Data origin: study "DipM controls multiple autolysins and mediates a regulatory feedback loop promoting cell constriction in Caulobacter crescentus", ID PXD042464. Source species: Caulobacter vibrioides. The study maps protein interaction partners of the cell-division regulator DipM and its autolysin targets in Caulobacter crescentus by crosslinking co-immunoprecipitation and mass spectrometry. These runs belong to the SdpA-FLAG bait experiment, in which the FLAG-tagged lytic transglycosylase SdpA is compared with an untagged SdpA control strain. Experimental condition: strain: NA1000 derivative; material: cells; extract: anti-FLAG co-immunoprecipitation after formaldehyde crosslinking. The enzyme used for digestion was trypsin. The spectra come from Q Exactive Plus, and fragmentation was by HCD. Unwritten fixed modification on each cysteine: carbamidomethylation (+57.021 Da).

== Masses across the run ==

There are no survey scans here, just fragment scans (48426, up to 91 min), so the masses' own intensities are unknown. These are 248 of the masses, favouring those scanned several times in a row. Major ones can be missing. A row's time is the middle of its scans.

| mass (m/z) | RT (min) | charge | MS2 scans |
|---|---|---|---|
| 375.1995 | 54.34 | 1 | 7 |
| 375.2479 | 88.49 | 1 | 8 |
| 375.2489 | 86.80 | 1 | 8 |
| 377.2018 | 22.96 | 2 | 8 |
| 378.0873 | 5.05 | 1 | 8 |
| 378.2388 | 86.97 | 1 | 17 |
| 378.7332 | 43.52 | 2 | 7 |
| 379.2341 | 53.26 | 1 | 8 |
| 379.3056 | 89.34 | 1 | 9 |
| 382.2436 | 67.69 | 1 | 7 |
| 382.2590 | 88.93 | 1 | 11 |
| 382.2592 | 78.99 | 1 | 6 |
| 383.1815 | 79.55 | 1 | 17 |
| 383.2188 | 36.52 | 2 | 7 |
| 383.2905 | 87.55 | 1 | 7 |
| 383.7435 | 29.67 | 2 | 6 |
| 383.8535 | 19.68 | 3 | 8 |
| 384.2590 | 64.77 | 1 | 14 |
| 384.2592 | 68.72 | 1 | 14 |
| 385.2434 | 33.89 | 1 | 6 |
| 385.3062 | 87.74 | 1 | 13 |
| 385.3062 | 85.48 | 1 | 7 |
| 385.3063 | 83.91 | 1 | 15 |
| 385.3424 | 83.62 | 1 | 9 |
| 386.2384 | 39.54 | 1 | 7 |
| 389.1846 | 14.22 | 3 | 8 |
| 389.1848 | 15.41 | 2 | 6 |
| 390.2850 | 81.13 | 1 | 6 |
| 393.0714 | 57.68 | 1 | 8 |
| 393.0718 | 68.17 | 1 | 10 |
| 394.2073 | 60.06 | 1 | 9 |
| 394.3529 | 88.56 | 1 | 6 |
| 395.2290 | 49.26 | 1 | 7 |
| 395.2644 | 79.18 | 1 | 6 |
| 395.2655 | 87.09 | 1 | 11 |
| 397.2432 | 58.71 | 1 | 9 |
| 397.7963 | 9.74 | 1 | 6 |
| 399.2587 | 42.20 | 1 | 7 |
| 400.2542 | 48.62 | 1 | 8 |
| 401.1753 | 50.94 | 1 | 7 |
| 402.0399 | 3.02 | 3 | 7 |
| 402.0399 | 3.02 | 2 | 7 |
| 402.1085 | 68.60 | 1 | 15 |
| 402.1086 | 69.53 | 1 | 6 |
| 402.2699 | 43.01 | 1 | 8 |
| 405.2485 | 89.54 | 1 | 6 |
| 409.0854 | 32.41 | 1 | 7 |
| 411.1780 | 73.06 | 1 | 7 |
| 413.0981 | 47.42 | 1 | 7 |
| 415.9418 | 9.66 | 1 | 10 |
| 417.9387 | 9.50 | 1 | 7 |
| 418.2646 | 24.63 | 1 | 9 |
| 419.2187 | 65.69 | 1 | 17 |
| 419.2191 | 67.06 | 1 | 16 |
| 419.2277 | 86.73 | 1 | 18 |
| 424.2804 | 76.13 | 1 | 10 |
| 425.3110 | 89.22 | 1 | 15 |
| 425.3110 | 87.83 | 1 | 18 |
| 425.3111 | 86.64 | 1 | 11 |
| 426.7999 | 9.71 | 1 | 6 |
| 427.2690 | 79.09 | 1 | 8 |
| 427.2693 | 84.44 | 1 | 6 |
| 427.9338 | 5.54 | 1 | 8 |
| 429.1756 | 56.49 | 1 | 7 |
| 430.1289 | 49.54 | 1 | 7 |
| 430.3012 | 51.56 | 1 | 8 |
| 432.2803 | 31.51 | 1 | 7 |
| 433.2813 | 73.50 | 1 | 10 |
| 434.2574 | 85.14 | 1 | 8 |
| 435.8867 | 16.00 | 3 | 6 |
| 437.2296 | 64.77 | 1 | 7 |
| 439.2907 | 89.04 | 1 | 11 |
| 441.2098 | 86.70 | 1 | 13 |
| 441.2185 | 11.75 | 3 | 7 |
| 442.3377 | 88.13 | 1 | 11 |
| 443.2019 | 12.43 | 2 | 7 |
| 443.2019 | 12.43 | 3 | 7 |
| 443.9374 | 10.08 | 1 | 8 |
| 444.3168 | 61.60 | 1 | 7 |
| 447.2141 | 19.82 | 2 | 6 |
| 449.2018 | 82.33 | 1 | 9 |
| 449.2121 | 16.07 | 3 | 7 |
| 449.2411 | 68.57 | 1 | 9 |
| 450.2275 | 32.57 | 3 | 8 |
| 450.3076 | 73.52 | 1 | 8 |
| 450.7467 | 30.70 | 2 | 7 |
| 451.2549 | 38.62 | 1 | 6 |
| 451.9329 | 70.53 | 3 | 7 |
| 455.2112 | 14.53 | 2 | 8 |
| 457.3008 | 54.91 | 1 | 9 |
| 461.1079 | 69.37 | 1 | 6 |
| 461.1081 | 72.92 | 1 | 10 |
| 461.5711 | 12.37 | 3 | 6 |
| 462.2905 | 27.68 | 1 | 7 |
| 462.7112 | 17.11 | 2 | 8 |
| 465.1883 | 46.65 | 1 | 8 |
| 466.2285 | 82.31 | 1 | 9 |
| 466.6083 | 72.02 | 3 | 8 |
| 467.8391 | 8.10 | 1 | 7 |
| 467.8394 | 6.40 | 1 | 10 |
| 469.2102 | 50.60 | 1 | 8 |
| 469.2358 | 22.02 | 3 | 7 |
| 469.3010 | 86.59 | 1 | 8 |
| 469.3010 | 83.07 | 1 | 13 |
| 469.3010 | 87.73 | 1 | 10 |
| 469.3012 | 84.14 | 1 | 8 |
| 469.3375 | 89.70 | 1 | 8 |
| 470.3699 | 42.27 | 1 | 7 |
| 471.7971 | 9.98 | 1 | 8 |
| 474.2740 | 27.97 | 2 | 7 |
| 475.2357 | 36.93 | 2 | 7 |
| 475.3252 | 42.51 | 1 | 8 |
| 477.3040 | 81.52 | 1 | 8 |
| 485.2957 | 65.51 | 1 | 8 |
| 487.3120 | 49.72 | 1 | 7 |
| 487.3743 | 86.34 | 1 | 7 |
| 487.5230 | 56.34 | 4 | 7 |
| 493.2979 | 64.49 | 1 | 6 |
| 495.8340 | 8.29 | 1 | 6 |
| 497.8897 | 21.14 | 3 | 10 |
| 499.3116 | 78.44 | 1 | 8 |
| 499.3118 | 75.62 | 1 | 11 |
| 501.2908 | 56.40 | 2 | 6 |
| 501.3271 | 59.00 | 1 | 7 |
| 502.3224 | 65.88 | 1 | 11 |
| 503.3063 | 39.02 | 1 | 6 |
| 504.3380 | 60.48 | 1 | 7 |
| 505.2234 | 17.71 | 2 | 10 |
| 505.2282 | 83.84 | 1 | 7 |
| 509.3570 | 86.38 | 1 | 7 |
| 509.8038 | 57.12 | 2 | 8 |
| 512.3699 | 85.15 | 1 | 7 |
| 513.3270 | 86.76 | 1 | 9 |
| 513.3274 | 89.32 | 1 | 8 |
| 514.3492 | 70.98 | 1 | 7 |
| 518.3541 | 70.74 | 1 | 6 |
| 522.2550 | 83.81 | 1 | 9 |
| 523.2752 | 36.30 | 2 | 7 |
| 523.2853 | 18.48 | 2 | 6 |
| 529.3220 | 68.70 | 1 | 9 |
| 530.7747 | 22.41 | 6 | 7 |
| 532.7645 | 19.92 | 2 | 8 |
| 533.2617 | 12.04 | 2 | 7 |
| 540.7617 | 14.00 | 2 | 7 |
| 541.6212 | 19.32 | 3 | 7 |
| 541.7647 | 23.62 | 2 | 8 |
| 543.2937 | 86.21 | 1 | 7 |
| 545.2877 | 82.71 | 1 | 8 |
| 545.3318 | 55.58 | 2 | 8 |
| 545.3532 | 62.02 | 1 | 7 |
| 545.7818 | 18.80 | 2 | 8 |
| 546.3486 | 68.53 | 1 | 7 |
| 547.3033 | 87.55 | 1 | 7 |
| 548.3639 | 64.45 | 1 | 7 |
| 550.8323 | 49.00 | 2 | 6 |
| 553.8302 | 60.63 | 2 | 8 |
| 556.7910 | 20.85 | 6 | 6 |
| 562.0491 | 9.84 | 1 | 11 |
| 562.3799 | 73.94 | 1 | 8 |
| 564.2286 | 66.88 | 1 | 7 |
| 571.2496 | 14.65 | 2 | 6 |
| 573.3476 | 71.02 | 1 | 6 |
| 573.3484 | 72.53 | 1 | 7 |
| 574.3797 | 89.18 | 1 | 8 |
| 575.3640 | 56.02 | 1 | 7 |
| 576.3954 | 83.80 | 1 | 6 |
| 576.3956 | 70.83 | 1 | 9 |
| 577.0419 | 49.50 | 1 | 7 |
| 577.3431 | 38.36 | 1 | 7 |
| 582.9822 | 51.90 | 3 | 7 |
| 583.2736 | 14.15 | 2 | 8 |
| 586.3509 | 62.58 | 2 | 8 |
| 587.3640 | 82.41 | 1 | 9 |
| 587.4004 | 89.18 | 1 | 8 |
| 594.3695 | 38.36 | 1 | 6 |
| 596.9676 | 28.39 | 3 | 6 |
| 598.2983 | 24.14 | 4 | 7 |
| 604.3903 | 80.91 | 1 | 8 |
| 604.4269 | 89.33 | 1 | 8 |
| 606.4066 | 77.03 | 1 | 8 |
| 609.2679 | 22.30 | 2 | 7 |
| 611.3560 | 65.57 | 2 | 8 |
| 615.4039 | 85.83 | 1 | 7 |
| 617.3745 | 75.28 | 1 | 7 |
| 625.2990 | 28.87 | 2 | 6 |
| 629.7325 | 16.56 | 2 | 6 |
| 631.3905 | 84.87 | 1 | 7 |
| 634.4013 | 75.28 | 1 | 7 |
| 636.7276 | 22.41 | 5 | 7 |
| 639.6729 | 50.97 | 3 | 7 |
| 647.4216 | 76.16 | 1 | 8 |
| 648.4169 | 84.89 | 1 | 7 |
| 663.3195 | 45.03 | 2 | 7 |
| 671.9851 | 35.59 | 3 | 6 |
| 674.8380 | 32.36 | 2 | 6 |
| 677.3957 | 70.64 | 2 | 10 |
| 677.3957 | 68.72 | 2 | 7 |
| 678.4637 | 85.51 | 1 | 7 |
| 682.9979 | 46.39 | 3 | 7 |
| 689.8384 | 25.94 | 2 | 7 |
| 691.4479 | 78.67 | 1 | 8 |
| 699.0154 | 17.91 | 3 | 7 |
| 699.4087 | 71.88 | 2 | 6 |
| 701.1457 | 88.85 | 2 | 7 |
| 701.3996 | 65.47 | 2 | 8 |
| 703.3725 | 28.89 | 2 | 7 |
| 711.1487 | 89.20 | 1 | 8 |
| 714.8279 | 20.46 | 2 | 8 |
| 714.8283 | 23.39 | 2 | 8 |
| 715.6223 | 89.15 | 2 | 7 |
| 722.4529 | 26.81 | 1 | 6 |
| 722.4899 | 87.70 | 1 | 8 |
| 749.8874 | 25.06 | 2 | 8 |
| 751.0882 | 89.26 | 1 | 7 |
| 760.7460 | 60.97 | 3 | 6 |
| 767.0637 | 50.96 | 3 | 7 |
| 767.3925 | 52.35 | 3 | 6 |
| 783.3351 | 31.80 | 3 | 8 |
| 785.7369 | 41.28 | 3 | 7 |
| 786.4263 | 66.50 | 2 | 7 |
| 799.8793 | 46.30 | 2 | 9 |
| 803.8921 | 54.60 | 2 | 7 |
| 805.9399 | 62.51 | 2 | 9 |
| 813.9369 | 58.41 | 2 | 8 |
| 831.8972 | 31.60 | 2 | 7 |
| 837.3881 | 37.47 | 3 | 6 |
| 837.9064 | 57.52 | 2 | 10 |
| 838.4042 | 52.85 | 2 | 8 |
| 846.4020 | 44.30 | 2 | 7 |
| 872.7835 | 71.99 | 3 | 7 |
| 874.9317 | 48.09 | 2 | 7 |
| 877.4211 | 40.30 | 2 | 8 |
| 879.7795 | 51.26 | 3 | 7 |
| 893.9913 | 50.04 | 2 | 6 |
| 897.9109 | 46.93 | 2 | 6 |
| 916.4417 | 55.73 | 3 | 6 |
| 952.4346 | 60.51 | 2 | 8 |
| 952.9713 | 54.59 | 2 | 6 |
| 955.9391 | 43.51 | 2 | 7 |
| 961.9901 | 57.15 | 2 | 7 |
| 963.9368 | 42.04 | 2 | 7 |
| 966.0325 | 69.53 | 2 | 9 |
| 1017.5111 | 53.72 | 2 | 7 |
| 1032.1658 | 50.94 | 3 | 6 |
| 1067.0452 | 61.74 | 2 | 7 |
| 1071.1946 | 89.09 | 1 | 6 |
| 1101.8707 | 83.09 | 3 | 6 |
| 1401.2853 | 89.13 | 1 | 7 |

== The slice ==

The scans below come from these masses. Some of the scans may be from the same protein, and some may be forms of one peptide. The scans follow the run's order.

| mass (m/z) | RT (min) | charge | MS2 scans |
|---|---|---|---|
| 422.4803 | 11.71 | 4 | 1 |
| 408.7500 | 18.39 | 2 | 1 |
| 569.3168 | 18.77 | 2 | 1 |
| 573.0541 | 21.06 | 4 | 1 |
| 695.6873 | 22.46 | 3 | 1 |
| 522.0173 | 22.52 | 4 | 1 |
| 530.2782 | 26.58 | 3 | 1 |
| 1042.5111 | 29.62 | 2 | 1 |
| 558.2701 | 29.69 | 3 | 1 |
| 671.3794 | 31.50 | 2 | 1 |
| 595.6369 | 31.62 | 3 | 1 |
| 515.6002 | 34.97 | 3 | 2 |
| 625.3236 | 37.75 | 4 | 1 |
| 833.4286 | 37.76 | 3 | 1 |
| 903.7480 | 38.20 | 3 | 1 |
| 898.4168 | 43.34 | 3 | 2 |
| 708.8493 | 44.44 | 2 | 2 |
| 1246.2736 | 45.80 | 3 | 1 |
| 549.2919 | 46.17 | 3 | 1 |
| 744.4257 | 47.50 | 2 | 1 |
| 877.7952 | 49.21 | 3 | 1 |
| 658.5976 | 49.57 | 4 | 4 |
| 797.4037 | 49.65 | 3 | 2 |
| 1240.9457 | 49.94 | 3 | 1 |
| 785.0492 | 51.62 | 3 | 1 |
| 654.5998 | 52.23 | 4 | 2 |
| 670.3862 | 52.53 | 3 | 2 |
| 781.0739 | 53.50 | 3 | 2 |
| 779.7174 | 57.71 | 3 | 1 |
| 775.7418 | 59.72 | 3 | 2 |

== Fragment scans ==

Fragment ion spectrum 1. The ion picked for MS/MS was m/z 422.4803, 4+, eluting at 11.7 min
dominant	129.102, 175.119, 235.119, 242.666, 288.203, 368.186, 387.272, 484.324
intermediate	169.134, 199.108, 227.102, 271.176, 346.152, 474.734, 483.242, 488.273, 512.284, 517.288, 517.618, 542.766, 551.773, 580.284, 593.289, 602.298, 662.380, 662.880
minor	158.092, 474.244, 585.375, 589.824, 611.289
Hits:
1. HPEKQNRPDTPVLR (prob. 99%)
Assignments: 158.09 y1-NH3, 175.12 y1, 199.11 internal-TP, 227.10 internal-PE, 235.12 b2, 242.67 y4^2, 271.18 y2-NH3, 288.20 y2, 346.15 b3-H2O, 368.19 b9^3, 387.27 y3, 474.24 b4-H2O, 484.32 y4, 517.29 y13^3, 517.62 y13^3 isotope, 542.77 b9-H2O^2, 551.77 b9^2, 585.38 y5, 589.82 y10-NH3^2, 593.29 b10-H2O^2, 602.30 b10^2, 662.38 y11^2, 662.88 y11^2 isotope

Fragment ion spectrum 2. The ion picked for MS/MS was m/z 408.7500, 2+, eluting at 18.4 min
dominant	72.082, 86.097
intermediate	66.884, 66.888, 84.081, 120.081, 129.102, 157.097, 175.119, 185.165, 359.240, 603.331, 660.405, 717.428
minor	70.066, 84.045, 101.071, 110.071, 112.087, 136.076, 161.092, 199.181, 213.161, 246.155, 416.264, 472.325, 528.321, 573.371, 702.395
Hits:
1. VGSTIIAR (prob. 99%)
Assignments: 72.08 immonium V, 86.10 immonium L/I, 112.09 immonium R-NH3, 129.10 a2, 157.10 b2, 175.12 y1, 246.16 y2, 359.24 y3, 472.33 y4, 573.37 y5, 660.41 y6, 717.43 y7

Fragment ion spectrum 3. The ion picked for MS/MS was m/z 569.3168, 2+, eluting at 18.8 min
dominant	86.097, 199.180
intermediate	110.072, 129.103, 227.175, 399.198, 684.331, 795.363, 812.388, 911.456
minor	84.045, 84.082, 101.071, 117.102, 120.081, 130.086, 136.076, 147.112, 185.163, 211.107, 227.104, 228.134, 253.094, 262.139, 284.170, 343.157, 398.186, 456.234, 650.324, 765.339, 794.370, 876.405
Hits:
1. LIVQDGIHDK (prob. 99%)
Assignments: 84.05 immonium Q-NH3, 84.08 immonium K-NH3, 86.10 immonium L/I, 101.07 immonium Q, 110.07 immonium H, 129.10 y1-H2O, 130.09 y1-NH3, 147.11 y1, 199.18 a2, 227.18 b2, 228.13 internal-VQ, 253.09 internal-HD, 262.14 y2, 398.19 y7-NH3^2, 399.20 y3, 456.23 y8^2, 684.33 y6, 795.36 y7-NH3, 812.39 y7, 911.46 y8

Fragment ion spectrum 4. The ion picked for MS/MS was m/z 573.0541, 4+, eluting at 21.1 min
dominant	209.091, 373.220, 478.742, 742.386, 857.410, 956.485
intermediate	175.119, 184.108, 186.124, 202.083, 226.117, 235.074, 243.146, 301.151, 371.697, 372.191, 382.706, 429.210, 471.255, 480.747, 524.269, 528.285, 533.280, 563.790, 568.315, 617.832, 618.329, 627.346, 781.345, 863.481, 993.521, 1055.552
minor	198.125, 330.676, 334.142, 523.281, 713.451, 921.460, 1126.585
Hits: no reliable match

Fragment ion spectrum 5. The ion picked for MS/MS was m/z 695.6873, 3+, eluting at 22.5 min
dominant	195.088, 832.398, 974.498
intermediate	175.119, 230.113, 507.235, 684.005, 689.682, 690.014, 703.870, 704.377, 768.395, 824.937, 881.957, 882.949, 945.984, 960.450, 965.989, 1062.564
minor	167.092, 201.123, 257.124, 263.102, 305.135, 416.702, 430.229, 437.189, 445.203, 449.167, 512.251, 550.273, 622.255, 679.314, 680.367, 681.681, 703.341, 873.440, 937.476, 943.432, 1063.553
Hits:
1. HGQNLESTRPGVEIQTYR (prob. 99%)
Assignments: 167.09 a2, 175.12 y1, 195.09 b2, 230.11 internal-QT, 305.14 b3-H2O, 437.19 b4, 512.25 b9^2, 550.27 b5, 679.31 b6, 680.37 y5, 689.68 precursor-H2O^3, 690.01 precursor-NH3^3, 703.34 b13^2, 703.87 y12^2, 704.38 y12^2 isotope, 768.40 y13^2, 824.94 y14^2, 873.44 y15-NH3^2, 881.96 y15^2, 937.48 y16-NH3^2, 945.98 y16^2, 965.99 y17-NH3^2, 974.50 y17^2, 1062.56 y9
Another precursor seems to contribute: ISTQQPIDGMSGR, charge 2, m/z 695.34; its peaks: 201.12 b2, 430.23 b4, 507.24 y5, 832.40 y8, 960.45 y9

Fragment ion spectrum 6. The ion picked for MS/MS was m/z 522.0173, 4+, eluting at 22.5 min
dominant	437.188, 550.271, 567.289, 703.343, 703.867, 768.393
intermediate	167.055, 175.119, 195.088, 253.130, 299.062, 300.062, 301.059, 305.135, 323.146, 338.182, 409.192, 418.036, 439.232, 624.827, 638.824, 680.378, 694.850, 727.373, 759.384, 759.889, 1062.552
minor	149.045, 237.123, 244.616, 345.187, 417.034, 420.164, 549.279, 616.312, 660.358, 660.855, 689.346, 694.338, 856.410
Same neutral mass as scan 5, in a different charge state and at about the same time. Shared peaks include scan 5's b4, b5, b13^2, y1, y5, y9, y12^2 and y13^2.
Hits:
1. HGQNLESTRPGVEIQTYR (prob. 99%)
Assignments: 175.12 y1, 195.09 b2, 305.14 b3-H2O, 323.15 b3, 338.18 y2, 345.19 internal-STR, 409.19 a4, 420.16 b4-NH3, 437.19 b4, 439.23 y3, 549.28 y4-H2O, 550.27 b5, 567.29 y4, 638.82 b12^2, 660.36 y11^2, 660.86 y11^2 isotope, 680.38 y5, 694.34 b13-H2O^2, 703.34 b13^2, 703.87 y12^2, 759.38 y13-H2O^2, 759.89 b14^2, 768.39 y13^2, 1062.55 y9

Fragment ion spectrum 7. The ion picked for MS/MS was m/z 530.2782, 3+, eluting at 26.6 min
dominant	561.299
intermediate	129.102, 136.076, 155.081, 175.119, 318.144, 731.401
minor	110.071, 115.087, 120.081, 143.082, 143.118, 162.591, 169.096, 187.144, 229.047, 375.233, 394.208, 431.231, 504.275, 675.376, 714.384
Hits:
1. EEGKTLAEGIGETVR (prob. 90%)
Assignments: 175.12 y1, 375.23 y3, 504.28 y4, 561.30 y5, 731.40 y7

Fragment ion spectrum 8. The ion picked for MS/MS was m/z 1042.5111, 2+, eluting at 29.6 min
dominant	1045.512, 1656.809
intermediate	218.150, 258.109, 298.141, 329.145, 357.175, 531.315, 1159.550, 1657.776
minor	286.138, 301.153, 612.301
Hits:
1. VAADAPAESLNPSNTN[Deamidated]DVVAK (prob. 65%)
2. VAADAPAESLNPSN[Deamidated]TNDVVAK (prob. 20%)
The doubt is over which residue is modified.
Assignments for the leading candidate: 218.15 y2, 258.11 internal-AAD, 298.14 internal-PAE, 329.15 internal-AADA, 357.18 b4, 531.32 y5, 612.30 internal-PAESLN, 1045.51 y10, 1159.55 y11, 1656.81 y16

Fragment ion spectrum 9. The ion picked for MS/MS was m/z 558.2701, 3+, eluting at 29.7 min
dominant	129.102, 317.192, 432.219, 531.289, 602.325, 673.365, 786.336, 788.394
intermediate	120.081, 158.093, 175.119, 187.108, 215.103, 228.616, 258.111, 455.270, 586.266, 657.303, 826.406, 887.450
Hits:
1. VPM[Oxidation]GGQAEVDAAVDAAR (prob. 99%)
Assignments: 158.09 y1-NH3, 175.12 y1, 187.11 internal-VD-CO, 215.10 internal-VD, 258.11 internal-DAA, 317.19 y3, 432.22 y4, 531.29 y5, 586.27 b6, 602.33 y6, 657.30 b7, 673.37 y7, 786.34 b8, 788.39 y8, 887.45 y9

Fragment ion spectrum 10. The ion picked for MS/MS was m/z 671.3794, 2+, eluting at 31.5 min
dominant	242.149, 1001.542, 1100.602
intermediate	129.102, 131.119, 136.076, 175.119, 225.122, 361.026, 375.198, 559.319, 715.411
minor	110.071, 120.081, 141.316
Hits:
1. LQVGTQGVAIAER (prob. 99%)
Assignments: 175.12 y1, 225.12 b2-NH3, 242.15 b2, 375.20 y3, 559.32 y5, 715.41 y7, 1001.54 y10, 1100.60 y11

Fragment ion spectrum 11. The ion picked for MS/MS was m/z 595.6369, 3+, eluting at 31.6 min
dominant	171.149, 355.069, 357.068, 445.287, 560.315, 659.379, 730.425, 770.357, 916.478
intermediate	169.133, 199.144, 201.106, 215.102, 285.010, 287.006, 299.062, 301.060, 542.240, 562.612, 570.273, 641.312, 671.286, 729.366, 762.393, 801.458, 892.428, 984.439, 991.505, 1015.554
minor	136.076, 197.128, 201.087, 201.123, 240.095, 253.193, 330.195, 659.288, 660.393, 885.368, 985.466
Hits:
1. VPMGGQAEVDAAVDAARK (prob. 99%)
Assignments: 169.13 a2, 197.13 b2, 201.09 internal-AE, 215.10 internal-VD, 330.20 y6^2, 445.29 y4, 542.24 internal-PMGGQA, 560.32 y5, 562.61 y17^3, 570.27 b6, 641.31 b7, 659.38 y6, 729.37 y15^2, 730.43 y7, 770.36 b8, 801.46 y8, 916.48 y9, 984.44 b10, 1015.55 y10

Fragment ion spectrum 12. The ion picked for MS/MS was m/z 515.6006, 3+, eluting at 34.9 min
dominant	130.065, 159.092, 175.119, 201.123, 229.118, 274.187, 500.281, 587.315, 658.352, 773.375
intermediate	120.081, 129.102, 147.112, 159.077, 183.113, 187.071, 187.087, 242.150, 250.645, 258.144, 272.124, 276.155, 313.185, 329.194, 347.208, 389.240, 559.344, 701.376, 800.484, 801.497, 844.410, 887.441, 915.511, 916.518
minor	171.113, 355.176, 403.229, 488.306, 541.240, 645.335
Hits:
1. KAFPAWADASPEVR (prob. 99%)
Assignments: 120.08 immonium F, 159.08 internal-AS, 159.09 immonium W, 175.12 y1, 183.11 b2-NH3, 187.07 internal-AD, 201.12 internal-EV-CO, 229.12 internal-EV, 250.65 y4^2, 274.19 y2, 329.19 b3-H2O, 347.21 b3, 355.18 internal-PAW, 403.23 y3, 500.28 y4, 541.24 internal-PAWAD, 587.32 y5, 658.35 y6, 701.38 b6, 773.38 y7, 844.41 y8, 887.44 b8

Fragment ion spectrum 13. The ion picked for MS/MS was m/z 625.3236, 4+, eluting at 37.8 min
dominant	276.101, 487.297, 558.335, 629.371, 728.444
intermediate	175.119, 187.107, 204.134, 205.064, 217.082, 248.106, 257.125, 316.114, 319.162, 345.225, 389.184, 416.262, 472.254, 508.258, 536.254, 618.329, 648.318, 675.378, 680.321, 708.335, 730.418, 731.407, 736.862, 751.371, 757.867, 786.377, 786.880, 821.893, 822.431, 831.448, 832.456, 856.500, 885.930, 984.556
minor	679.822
Hits:
1. HKDVDGVSFTGSQGVGAQVAAAAVAR (prob. 99%)
Assignments: 175.12 y1, 187.11 internal-VS, 257.13 internal-GAQ, 345.23 y3, 416.26 y4, 487.30 y5, 558.34 y6, 629.37 y7, 679.82 b13^2, 708.34 b14^2, 728.44 y8, 751.37 b7, 757.87 b15^2, 786.38 b16^2, 786.88 b16^2 isotope, 821.89 b17^2, 822.43 y18-NH3^2, 856.50 y9, 885.93 b18^2, 984.56 y11

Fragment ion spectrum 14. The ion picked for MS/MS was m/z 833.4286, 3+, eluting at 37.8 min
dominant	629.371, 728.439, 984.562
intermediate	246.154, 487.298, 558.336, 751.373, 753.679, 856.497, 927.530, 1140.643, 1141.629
The same neutral mass as scan 13, at another charge and at about the same time. Shared peaks include scan 13's b7, y5, y6, y7, y8, y9 and y11.
Hits:
1. HKDVDGVSFTGSQGVGAQVAAAAVAR (prob. 90%)
Assignments: 246.15 y2, 487.30 y5, 558.34 y6, 629.37 y7, 728.44 y8, 751.37 b7, 856.50 y9, 927.53 y10, 984.56 y11, 1140.64 y13

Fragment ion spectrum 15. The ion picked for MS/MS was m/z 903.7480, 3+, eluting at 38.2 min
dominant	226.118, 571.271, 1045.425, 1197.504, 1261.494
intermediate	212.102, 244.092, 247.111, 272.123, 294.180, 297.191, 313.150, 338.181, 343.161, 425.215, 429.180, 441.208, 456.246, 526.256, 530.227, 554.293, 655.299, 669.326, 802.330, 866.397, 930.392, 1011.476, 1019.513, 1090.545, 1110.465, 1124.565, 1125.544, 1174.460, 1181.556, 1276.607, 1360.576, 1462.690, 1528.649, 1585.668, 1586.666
Hits:
1. VGDALDPNTQIGPAVSEDQM[Oxidation]ETSYR (prob. 99%)
Assignments: 212.10 internal-PN, 226.12 internal-GPA, 244.09 internal-DQ, 272.12 b3, 313.15 internal-PNT, 338.18 y2, 343.16 b4, 425.22 y3, 441.21 internal-PNTQ, 456.25 b5, 526.26 y4, 554.29 internal-PNTQI, 571.27 b6, 655.30 y5, 802.33 y6, 866.40 b9-NH3, 930.39 y7, 1011.48 b10, 1045.43 y8, 1110.47 y9-CH4SO, 1124.57 b11, 1174.46 y9, 1197.50 y10-CH4SO, 1261.49 y10, 1360.58 y11, 1528.65 y13, 1585.67 y14, 1586.67 y14 isotope

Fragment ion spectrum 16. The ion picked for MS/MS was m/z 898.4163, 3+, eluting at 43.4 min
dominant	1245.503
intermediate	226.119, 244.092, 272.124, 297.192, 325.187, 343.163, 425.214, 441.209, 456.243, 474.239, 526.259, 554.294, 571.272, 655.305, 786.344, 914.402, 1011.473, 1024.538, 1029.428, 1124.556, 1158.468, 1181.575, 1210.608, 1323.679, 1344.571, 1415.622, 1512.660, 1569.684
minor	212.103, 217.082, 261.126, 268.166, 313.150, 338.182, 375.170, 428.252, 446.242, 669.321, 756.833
Against scan 15, the neutral mass is about 16.00 Da lighter. The peaks in common include scan 15's b5, b6, b10, b11, y2, y3, y4 and y5. Moved by the same mass: scan 15's y6 to 786.34, y7 to 914.40, y8 to 1029.43, y9 to 1158.47, y10 to 1245.50.
Hits:
1. VGDALDPNTQIGPAVSEDQMETSYR (prob. 99%)
Assignments: 212.10 internal-PN, 217.08 internal-SE, 226.12 internal-GPA, 244.09 internal-DQ, 268.17 internal-IGP, 272.12 b3, 313.15 internal-PNT, 325.19 internal-GPAV, 338.18 y2, 343.16 b4, 425.21 y3, 428.25 a5, 441.21 internal-PNTQ, 456.24 b5, 526.26 y4, 554.29 internal-PNTQI, 571.27 b6, 655.31 y5, 756.83 y13^2, 786.34 y6, 914.40 y7, 1011.47 b10, 1029.43 y8, 1124.56 b11, 1158.47 y9, 1181.58 b12, 1245.50 y10, 1344.57 y11, 1512.66 y13, 1569.68 y14
Another precursor seems to contribute: IM[Oxidation]NVIGEPIDEQGPIR, charge 2, m/z 898.96; its peaks: 261.13 b2, 375.17 b3, 474.24 b4, 1024.54 y9, 1210.61 y11, 1323.68 y12

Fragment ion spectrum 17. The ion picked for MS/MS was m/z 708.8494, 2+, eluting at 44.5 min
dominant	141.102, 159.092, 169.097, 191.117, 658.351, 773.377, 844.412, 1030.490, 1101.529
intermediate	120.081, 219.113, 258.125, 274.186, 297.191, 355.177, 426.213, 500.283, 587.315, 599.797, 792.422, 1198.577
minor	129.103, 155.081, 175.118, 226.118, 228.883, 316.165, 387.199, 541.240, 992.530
Against scan 12, this peptide measures about 128.10 Da lighter. Shared peaks include that scan's y1, y2, y4, y5, y6, y7 and y8. Moved by the same mass: that scan's b3 to 219.11 (b2 here).
Hits:
1. AFPAWADASPEVR (prob. 99%)
Assignments: 120.08 immonium F, 141.10 internal-PA-CO, 159.09 immonium W, 169.10 internal-PA, 175.12 y1, 191.12 a2, 219.11 b2, 258.13 internal-AW, 274.19 y2, 316.17 b3, 355.18 internal-PAW, 387.20 b4, 426.21 internal-PAWA, 500.28 y4, 541.24 internal-PAWAD, 587.32 y5, 599.80 y11^2, 658.35 y6, 773.38 y7, 844.41 y8, 1030.49 y9, 1101.53 y10, 1198.58 y11

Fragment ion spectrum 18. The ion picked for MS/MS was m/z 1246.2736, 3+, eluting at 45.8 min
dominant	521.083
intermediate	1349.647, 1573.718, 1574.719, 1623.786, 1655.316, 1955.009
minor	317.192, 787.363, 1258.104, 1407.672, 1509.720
Hits:
1. VAADAPAESLNPSNTNDVVAKVPM[Oxidation]GGQAEVDAAVDAAR (prob. 60%)
Assignments: 317.19 y3, 787.36 y16^2, 1349.65 y27^2, 1509.72 y16-CH4SO, 1573.72 y16, 1574.72 y16 isotope, 1655.32 y33^2

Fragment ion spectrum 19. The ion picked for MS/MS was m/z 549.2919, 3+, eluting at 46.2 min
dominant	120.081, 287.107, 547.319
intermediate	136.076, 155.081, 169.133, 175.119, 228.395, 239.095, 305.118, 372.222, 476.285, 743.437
Hits:
1. INNEEVFGPVASTIR (prob. 90%)
Assignments: 120.08 immonium F, 155.08 internal-GP, 175.12 y1, 372.22 y7^2, 476.29 y4, 547.32 y5, 743.44 y7

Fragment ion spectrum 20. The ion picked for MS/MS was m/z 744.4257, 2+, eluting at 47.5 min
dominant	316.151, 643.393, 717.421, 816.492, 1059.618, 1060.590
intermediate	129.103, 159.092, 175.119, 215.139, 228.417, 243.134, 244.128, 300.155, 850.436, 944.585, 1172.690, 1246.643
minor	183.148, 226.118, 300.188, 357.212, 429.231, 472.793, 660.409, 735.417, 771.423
Against scan 2, this peptide measures about 671.35 Da heavier. Shared peaks include scan 2's y1, y6 and y7.
Hits:
1. SDLLDKVGSTIIAR (prob. 99%)
Assignments: 175.12 y1, 215.14 internal-TI, 244.13 internal-DK, 316.15 b3, 357.21 internal-LDK, 429.23 b4, 472.79 y9^2, 643.39 y12^2, 660.41 y6, 717.42 y7, 735.42 precursor-H2O^2, 771.42 b7, 816.49 y8, 944.59 y9, 1059.62 y10, 1172.69 y11

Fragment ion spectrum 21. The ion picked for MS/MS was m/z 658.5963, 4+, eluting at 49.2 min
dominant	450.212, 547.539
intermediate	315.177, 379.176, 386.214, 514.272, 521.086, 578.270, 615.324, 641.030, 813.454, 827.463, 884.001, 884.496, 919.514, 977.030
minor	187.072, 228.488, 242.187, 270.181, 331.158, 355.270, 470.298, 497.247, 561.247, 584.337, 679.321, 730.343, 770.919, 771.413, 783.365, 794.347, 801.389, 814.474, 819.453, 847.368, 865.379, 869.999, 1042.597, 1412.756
Hits:
1. IKLDNPGWYVRPTLIADTQAGM[Oxidation]R (prob. 99%)
Assignments: 187.07 internal-AD, 242.19 b2, 315.18 y3-CH4SO, 331.16 y6-H2O^2, 355.27 b3, 379.18 y3, 386.21 y4-CH4SO, 450.21 y4, 470.30 b4, 514.27 b13^3, 561.25 y5-NH3, 578.27 y5, 584.34 b5, 615.32 y6-CH4SO, 679.32 y6, 730.34 y7-CH4SO, 770.92 b13^2, 794.35 y7, 801.39 y8-CH4SO, 827.46 b14^2, 847.37 y8-H2O, 865.38 y8, 884.00 b15^2, 884.50 b15^2 isotope, 919.51 b16^2, 977.03 b17^2

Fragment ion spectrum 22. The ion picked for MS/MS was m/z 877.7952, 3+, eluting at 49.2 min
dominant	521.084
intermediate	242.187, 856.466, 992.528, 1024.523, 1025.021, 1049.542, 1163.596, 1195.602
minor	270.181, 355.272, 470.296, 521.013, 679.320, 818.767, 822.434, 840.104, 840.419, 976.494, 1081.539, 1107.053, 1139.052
Same neutral mass as scan 21, in a different charge state and at about the same time. The peaks in common include that scan's b2, b3, b4 and y6.
Hits:
1. IKLDNPGWYVRPTLIADTQAGM[Oxidation]R (prob. 60%)
Assignments: 242.19 b2, 355.27 b3, 470.30 b4, 679.32 y6, 840.10 y22^3, 856.47 precursor-CH4SO^3, 992.53 y18-CH4SO^2, 1024.52 y18^2, 1025.02 y18^2 isotope, 1049.54 y19-CH4SO^2, 1081.54 y19^2, 1107.05 y20-CH4SO^2, 1139.05 y20^2, 1163.60 y21-CH4SO^2, 1195.60 y21^2

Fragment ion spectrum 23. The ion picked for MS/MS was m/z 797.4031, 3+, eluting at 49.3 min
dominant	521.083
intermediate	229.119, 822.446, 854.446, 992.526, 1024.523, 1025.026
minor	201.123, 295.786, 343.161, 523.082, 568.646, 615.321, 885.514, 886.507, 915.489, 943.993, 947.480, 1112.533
Hits:
1. LDNPGWYVRPTLIADTQAGM[Oxidation]R (prob. 60%)
Assignments: 201.12 a2, 229.12 b2, 343.16 b3, 615.32 y6-CH4SO, 822.45 y15-CH4SO^2, 854.45 y15^2, 915.49 y16-CH4SO^2, 947.48 y16^2, 992.53 y18-CH4SO^2, 1024.52 y18^2, 1025.03 y18^2 isotope

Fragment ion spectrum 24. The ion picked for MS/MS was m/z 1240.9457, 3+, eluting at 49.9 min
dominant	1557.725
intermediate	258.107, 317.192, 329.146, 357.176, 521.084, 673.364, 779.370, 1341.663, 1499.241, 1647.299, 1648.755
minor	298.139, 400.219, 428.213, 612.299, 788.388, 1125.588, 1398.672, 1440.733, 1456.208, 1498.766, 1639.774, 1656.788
Compared with scan 9, this peptide measures about 2048.03 Da heavier. Shared peaks include that scan's y3, y7 and y8.
Hits:
1. VAADAPAESLNPSNTNDVVAKVPMGGQAEVDAAVDAAR (prob. 90%)
Assignments: 258.11 internal-AAD, 298.14 internal-PAE, 317.19 y3, 329.15 internal-NDV, 357.18 b4, 400.22 a5, 428.21 b5, 612.30 internal-PAESLN, 673.36 y7, 779.37 y16^2, 788.39 y8, 1341.66 y27^2, 1398.67 y28^2, 1557.73 y16, 1639.77 y17-NH3, 1647.30 y33^2, 1656.79 y17

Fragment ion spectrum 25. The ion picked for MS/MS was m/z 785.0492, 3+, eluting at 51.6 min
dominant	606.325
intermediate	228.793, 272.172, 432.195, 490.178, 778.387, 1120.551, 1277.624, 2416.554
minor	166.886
Hits:
1. AGMTM[Oxidation]VNLATAGVDYHVPFGGTK (prob. 30%)
2. AGM[Oxidation]TMVNLATAGVDYHVPFGGTK (prob. 25%)
The doubt is over which residue is modified.
Assignments for the leading candidate: 490.18 b5-H2O, 606.33 y6, 1120.55 y10

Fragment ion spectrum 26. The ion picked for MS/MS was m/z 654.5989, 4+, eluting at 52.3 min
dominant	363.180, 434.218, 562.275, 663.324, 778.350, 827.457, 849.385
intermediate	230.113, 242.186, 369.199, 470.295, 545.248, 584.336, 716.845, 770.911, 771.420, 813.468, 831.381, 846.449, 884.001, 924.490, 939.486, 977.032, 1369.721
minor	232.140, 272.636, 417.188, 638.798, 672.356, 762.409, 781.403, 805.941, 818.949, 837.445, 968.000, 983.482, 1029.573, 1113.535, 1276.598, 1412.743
Relative to scan 21, this peptide measures about 15.99 Da lighter. Shared peaks include scan 21's b2, b4, b5, b13^2, b14^2, b15^2 and b17^2. Shifted by that mass: scan 21's y3 to 363.18, y4 to 434.22, y5 to 562.28, y6 to 663.32, y7 to 778.35.
Hits:
1. IKLDNPGWYVRPTLIADTQAGMR (prob. 99%)
Assignments: 230.11 internal-TQ, 242.19 b2, 363.18 y3, 417.19 y4-NH3, 434.22 y4, 470.30 b4, 545.25 y5-NH3, 562.28 y5, 584.34 b5, 663.32 y6, 762.41 b13-NH3^2, 770.91 b13^2, 771.42 b13^2 isotope, 778.35 y7, 818.95 b14-NH3^2, 827.46 b14^2, 831.38 y8-H2O, 837.45 y15-H2O^2, 846.45 y15^2, 849.39 y8, 884.00 b15^2, 924.49 b8, 939.49 y16^2, 968.00 y17^2, 977.03 b17^2

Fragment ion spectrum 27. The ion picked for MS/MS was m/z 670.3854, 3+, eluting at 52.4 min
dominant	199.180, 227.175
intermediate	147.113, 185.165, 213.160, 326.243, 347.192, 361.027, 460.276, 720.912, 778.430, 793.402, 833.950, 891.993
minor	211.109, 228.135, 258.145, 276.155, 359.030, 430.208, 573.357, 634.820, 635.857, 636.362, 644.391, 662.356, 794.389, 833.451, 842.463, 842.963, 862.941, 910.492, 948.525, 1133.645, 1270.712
Against scan 3, the neutral mass is about 871.52 Da heavier. The peaks in common include scan 3's b2 and y1. Moved by the same mass, divided by the ion's charge: scan 3's y2 to 1133.65 (y10 here), y3 to 1270.71 (y11 here), y8^2 to 891.99 (y16^2 here).
Hits:
1. LIVQDGIHDKFVALLAEK (prob. 99%)
Assignments: 147.11 y1, 185.17 internal-IV-CO, 199.18 a2, 213.16 internal-IV, 227.18 b2, 228.14 internal-VQ, 258.15 y2-H2O, 276.16 y2, 326.24 b3, 347.19 y3, 460.28 y4, 573.36 y5, 635.86 y11^2, 636.36 y11^2 isotope, 644.39 y6, 720.91 y13^2, 778.43 y14^2, 833.45 y15-H2O^2, 833.95 y15-NH3^2, 842.46 y15^2, 842.96 y15^2 isotope, 891.99 y16^2, 948.53 y17^2, 1133.65 y10, 1270.71 y11

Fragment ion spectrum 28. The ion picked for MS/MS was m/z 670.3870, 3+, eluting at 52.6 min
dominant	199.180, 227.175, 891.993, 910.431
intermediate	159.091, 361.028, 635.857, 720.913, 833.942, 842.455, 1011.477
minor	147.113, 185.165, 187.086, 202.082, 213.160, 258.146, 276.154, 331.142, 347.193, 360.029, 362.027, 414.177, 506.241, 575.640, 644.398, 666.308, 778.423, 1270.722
The same precursor as scan 27 and at about the same time. Shared peaks include scan 27's y3, y6, y11, y11^2, y13^2, y14^2, y15^2 and y16^2.
Hits:
1. LIVQDGIHDKFVALLAEK (prob. 99%)
Assignments: 147.11 y1, 185.17 internal-IV-CO, 199.18 a2, 213.16 internal-IV, 227.18 b2, 258.15 y2-H2O, 276.15 y2, 347.19 y3, 635.86 y11^2, 644.40 y6, 720.91 y13^2, 778.42 y14^2, 833.94 y15-NH3^2, 842.46 y15^2, 891.99 y16^2, 1270.72 y11
Another precursor seems to contribute: SGWTPFDGFEAK, charge 2, m/z 671.31; its peaks: 331.14 b3, 666.31 y6, 910.43 y8, 1011.48 y9

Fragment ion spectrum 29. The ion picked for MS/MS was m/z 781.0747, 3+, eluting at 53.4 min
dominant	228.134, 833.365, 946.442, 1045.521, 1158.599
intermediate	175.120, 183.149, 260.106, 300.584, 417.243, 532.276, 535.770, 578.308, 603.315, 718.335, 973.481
Hits:
1. VQLEM[Oxidation]GGKNPLIVLDDADLER (prob. 99%)
Assignments: 175.12 y1, 228.13 b2, 417.24 y3, 532.28 y4, 535.77 b10^2, 603.32 y5, 718.34 y6, 833.37 y7, 946.44 y8, 973.48 b9, 1045.52 y9, 1158.60 y10

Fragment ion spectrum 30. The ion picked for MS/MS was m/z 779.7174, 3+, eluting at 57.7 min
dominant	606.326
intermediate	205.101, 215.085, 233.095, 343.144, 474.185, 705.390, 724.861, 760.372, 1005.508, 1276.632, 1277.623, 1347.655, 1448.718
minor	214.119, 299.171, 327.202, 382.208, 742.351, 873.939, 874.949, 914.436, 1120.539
Hits:
1. AGMTMVNLATAGVDYHVPFGGTK (prob. 90%)
Assignments: 205.10 internal-MT-CO, 214.12 internal-VN, 215.09 internal-MT-H2O, 233.10 internal-MT, 299.17 internal-NLA, 327.20 internal-VNL, 343.14 b4-H2O, 474.19 b5-H2O, 606.33 y6, 705.39 y7, 724.86 y14^2, 760.37 y15^2, 873.94 y17^2, 1005.51 y9, 1120.54 y10, 1276.63 y12, 1347.66 y13, 1448.72 y14

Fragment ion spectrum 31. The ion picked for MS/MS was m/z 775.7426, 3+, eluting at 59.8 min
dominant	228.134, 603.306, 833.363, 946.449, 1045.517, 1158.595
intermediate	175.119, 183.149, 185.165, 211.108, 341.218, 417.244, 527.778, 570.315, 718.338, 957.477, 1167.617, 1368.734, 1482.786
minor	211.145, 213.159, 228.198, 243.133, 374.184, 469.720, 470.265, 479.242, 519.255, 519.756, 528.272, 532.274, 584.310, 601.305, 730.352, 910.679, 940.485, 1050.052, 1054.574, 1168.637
Compared with scan 29, this peptide measures about 16.00 Da lighter. The peaks in common include scan 29's y3, y4, y5, y6, y7, y8, y9 and y10. Moved by the same mass, divided by the ion's charge: that scan's b9 to 957.48, b10^2 to 527.78.
Hits:
1. VQLEMGGKNPLIVLDDADLER (prob. 99%)
Assignments: 175.12 y1, 183.15 internal-PL-CO, 185.17 internal-IV-CO, 211.11 b2-NH3, 211.15 internal-PL, 213.16 internal-IV, 228.13 b2, 243.13 internal-LE, 341.22 b3, 374.18 internal-MGGK, 417.24 y3, 470.27 b4, 479.24 b9^2, 519.26 b10-NH3^2, 519.76 b10-NH3^2 isotope, 527.78 b10^2, 532.27 y4, 584.31 b11^2, 601.31 b5, 603.31 y5, 718.34 y6, 833.36 y7, 946.45 y8, 957.48 b9, 1045.52 y9, 1158.60 y10, 1167.62 b11, 1368.73 y12, 1482.79 y13

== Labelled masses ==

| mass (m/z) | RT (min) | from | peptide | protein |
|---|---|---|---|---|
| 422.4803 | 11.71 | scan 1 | HPEKQNRPDTPVLR | lipA |
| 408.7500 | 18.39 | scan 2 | VGSTIIAR | xylA |
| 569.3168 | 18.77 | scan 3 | LIVQDGIHDK | xylA |
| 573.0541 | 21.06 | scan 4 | unknown | - |
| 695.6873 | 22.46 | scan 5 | HGQNLESTRPGVEIQTYR | xylA |
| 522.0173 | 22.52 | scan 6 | HGQNLESTRPGVEIQTYR | xylA |
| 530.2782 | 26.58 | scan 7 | EEGKTLAEGIGETVR | xylA |
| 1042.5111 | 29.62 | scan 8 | VAADAPAESLNPSNTN[Deamidated]DVVAK (site uncertain) | xylA |
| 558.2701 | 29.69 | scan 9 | VPM[Oxidation]GGQAEVDAAVDAAR | xylA |
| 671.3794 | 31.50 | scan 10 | LQVGTQGVAIAER | 3-methylmercaptopropionyl-CoA dehydrogenase (A0A0H3CCF5) |
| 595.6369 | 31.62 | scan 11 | VPMGGQAEVDAAVDAARK | xylA |
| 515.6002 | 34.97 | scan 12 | KAFPAWADASPEVR | xylA |
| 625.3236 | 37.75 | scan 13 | HKDVDGVSFTGSQGVGAQVAAAAVAR | xylA |
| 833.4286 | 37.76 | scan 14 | HKDVDGVSFTGSQGVGAQVAAAAVAR | xylA |
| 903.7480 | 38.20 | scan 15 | VGDALDPNTQIGPAVSEDQM[Oxidation]ETSYR | xylA |
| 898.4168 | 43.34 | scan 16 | VGDALDPNTQIGPAVSEDQMETSYR | xylA |
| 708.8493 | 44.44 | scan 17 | AFPAWADASPEVR | xylA |
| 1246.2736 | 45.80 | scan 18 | VAADAPAESLNPSNTNDVVAKVPM[Oxidation]GGQAEVDAAVDAAR (uncertain) | xylA, if the peptide is right |
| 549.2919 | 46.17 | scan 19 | INNEEVFGPVASTIR | xylA |
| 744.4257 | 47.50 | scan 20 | SDLLDKVGSTIIAR | xylA |
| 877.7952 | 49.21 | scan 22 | IKLDNPGWYVRPTLIADTQAGM[Oxidation]R (uncertain) | xylA, if the peptide is right |
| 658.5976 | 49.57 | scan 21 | IKLDNPGWYVRPTLIADTQAGM[Oxidation]R | xylA |
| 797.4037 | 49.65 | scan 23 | LDNPGWYVRPTLIADTQAGM[Oxidation]R (uncertain) | xylA, if the peptide is right |
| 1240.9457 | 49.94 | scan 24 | VAADAPAESLNPSNTNDVVAKVPMGGQAEVDAAVDAAR | xylA |
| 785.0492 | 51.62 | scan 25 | AGMTM[Oxidation]VNLATAGVDYHVPFGGTK (only a guess) | xylA, if the peptide is right |
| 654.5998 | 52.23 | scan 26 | IKLDNPGWYVRPTLIADTQAGMR | xylA |
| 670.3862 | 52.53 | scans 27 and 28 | LIVQDGIHDKFVALLAEK | xylA |
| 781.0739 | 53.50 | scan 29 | VQLEM[Oxidation]GGKNPLIVLDDADLER | xylA |
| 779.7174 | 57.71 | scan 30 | AGMTMVNLATAGVDYHVPFGGTK | xylA |
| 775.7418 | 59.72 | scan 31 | VQLEMGGKNPLIVLDDADLER | xylA |

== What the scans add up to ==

- Scans 2, 3, 5, 6, 7, 8, 9, 11, 12, 13, 14, 15, 16, 17, 19, 20, 21, 24, 26, 27, 28, 29, 30 and 31: 18 peptides of Alpha-ketoglutaric semialdehyde dehydrogenase xylA (xylA, A0A0H3C801). These scans cover residues 14-79, 90-104, 120-137, 215-240, 244-264, 287-304, 310-334, 353-390 and 429-451 of its 478 residues. Scans 18, 22, 23 and 25 may belong here too.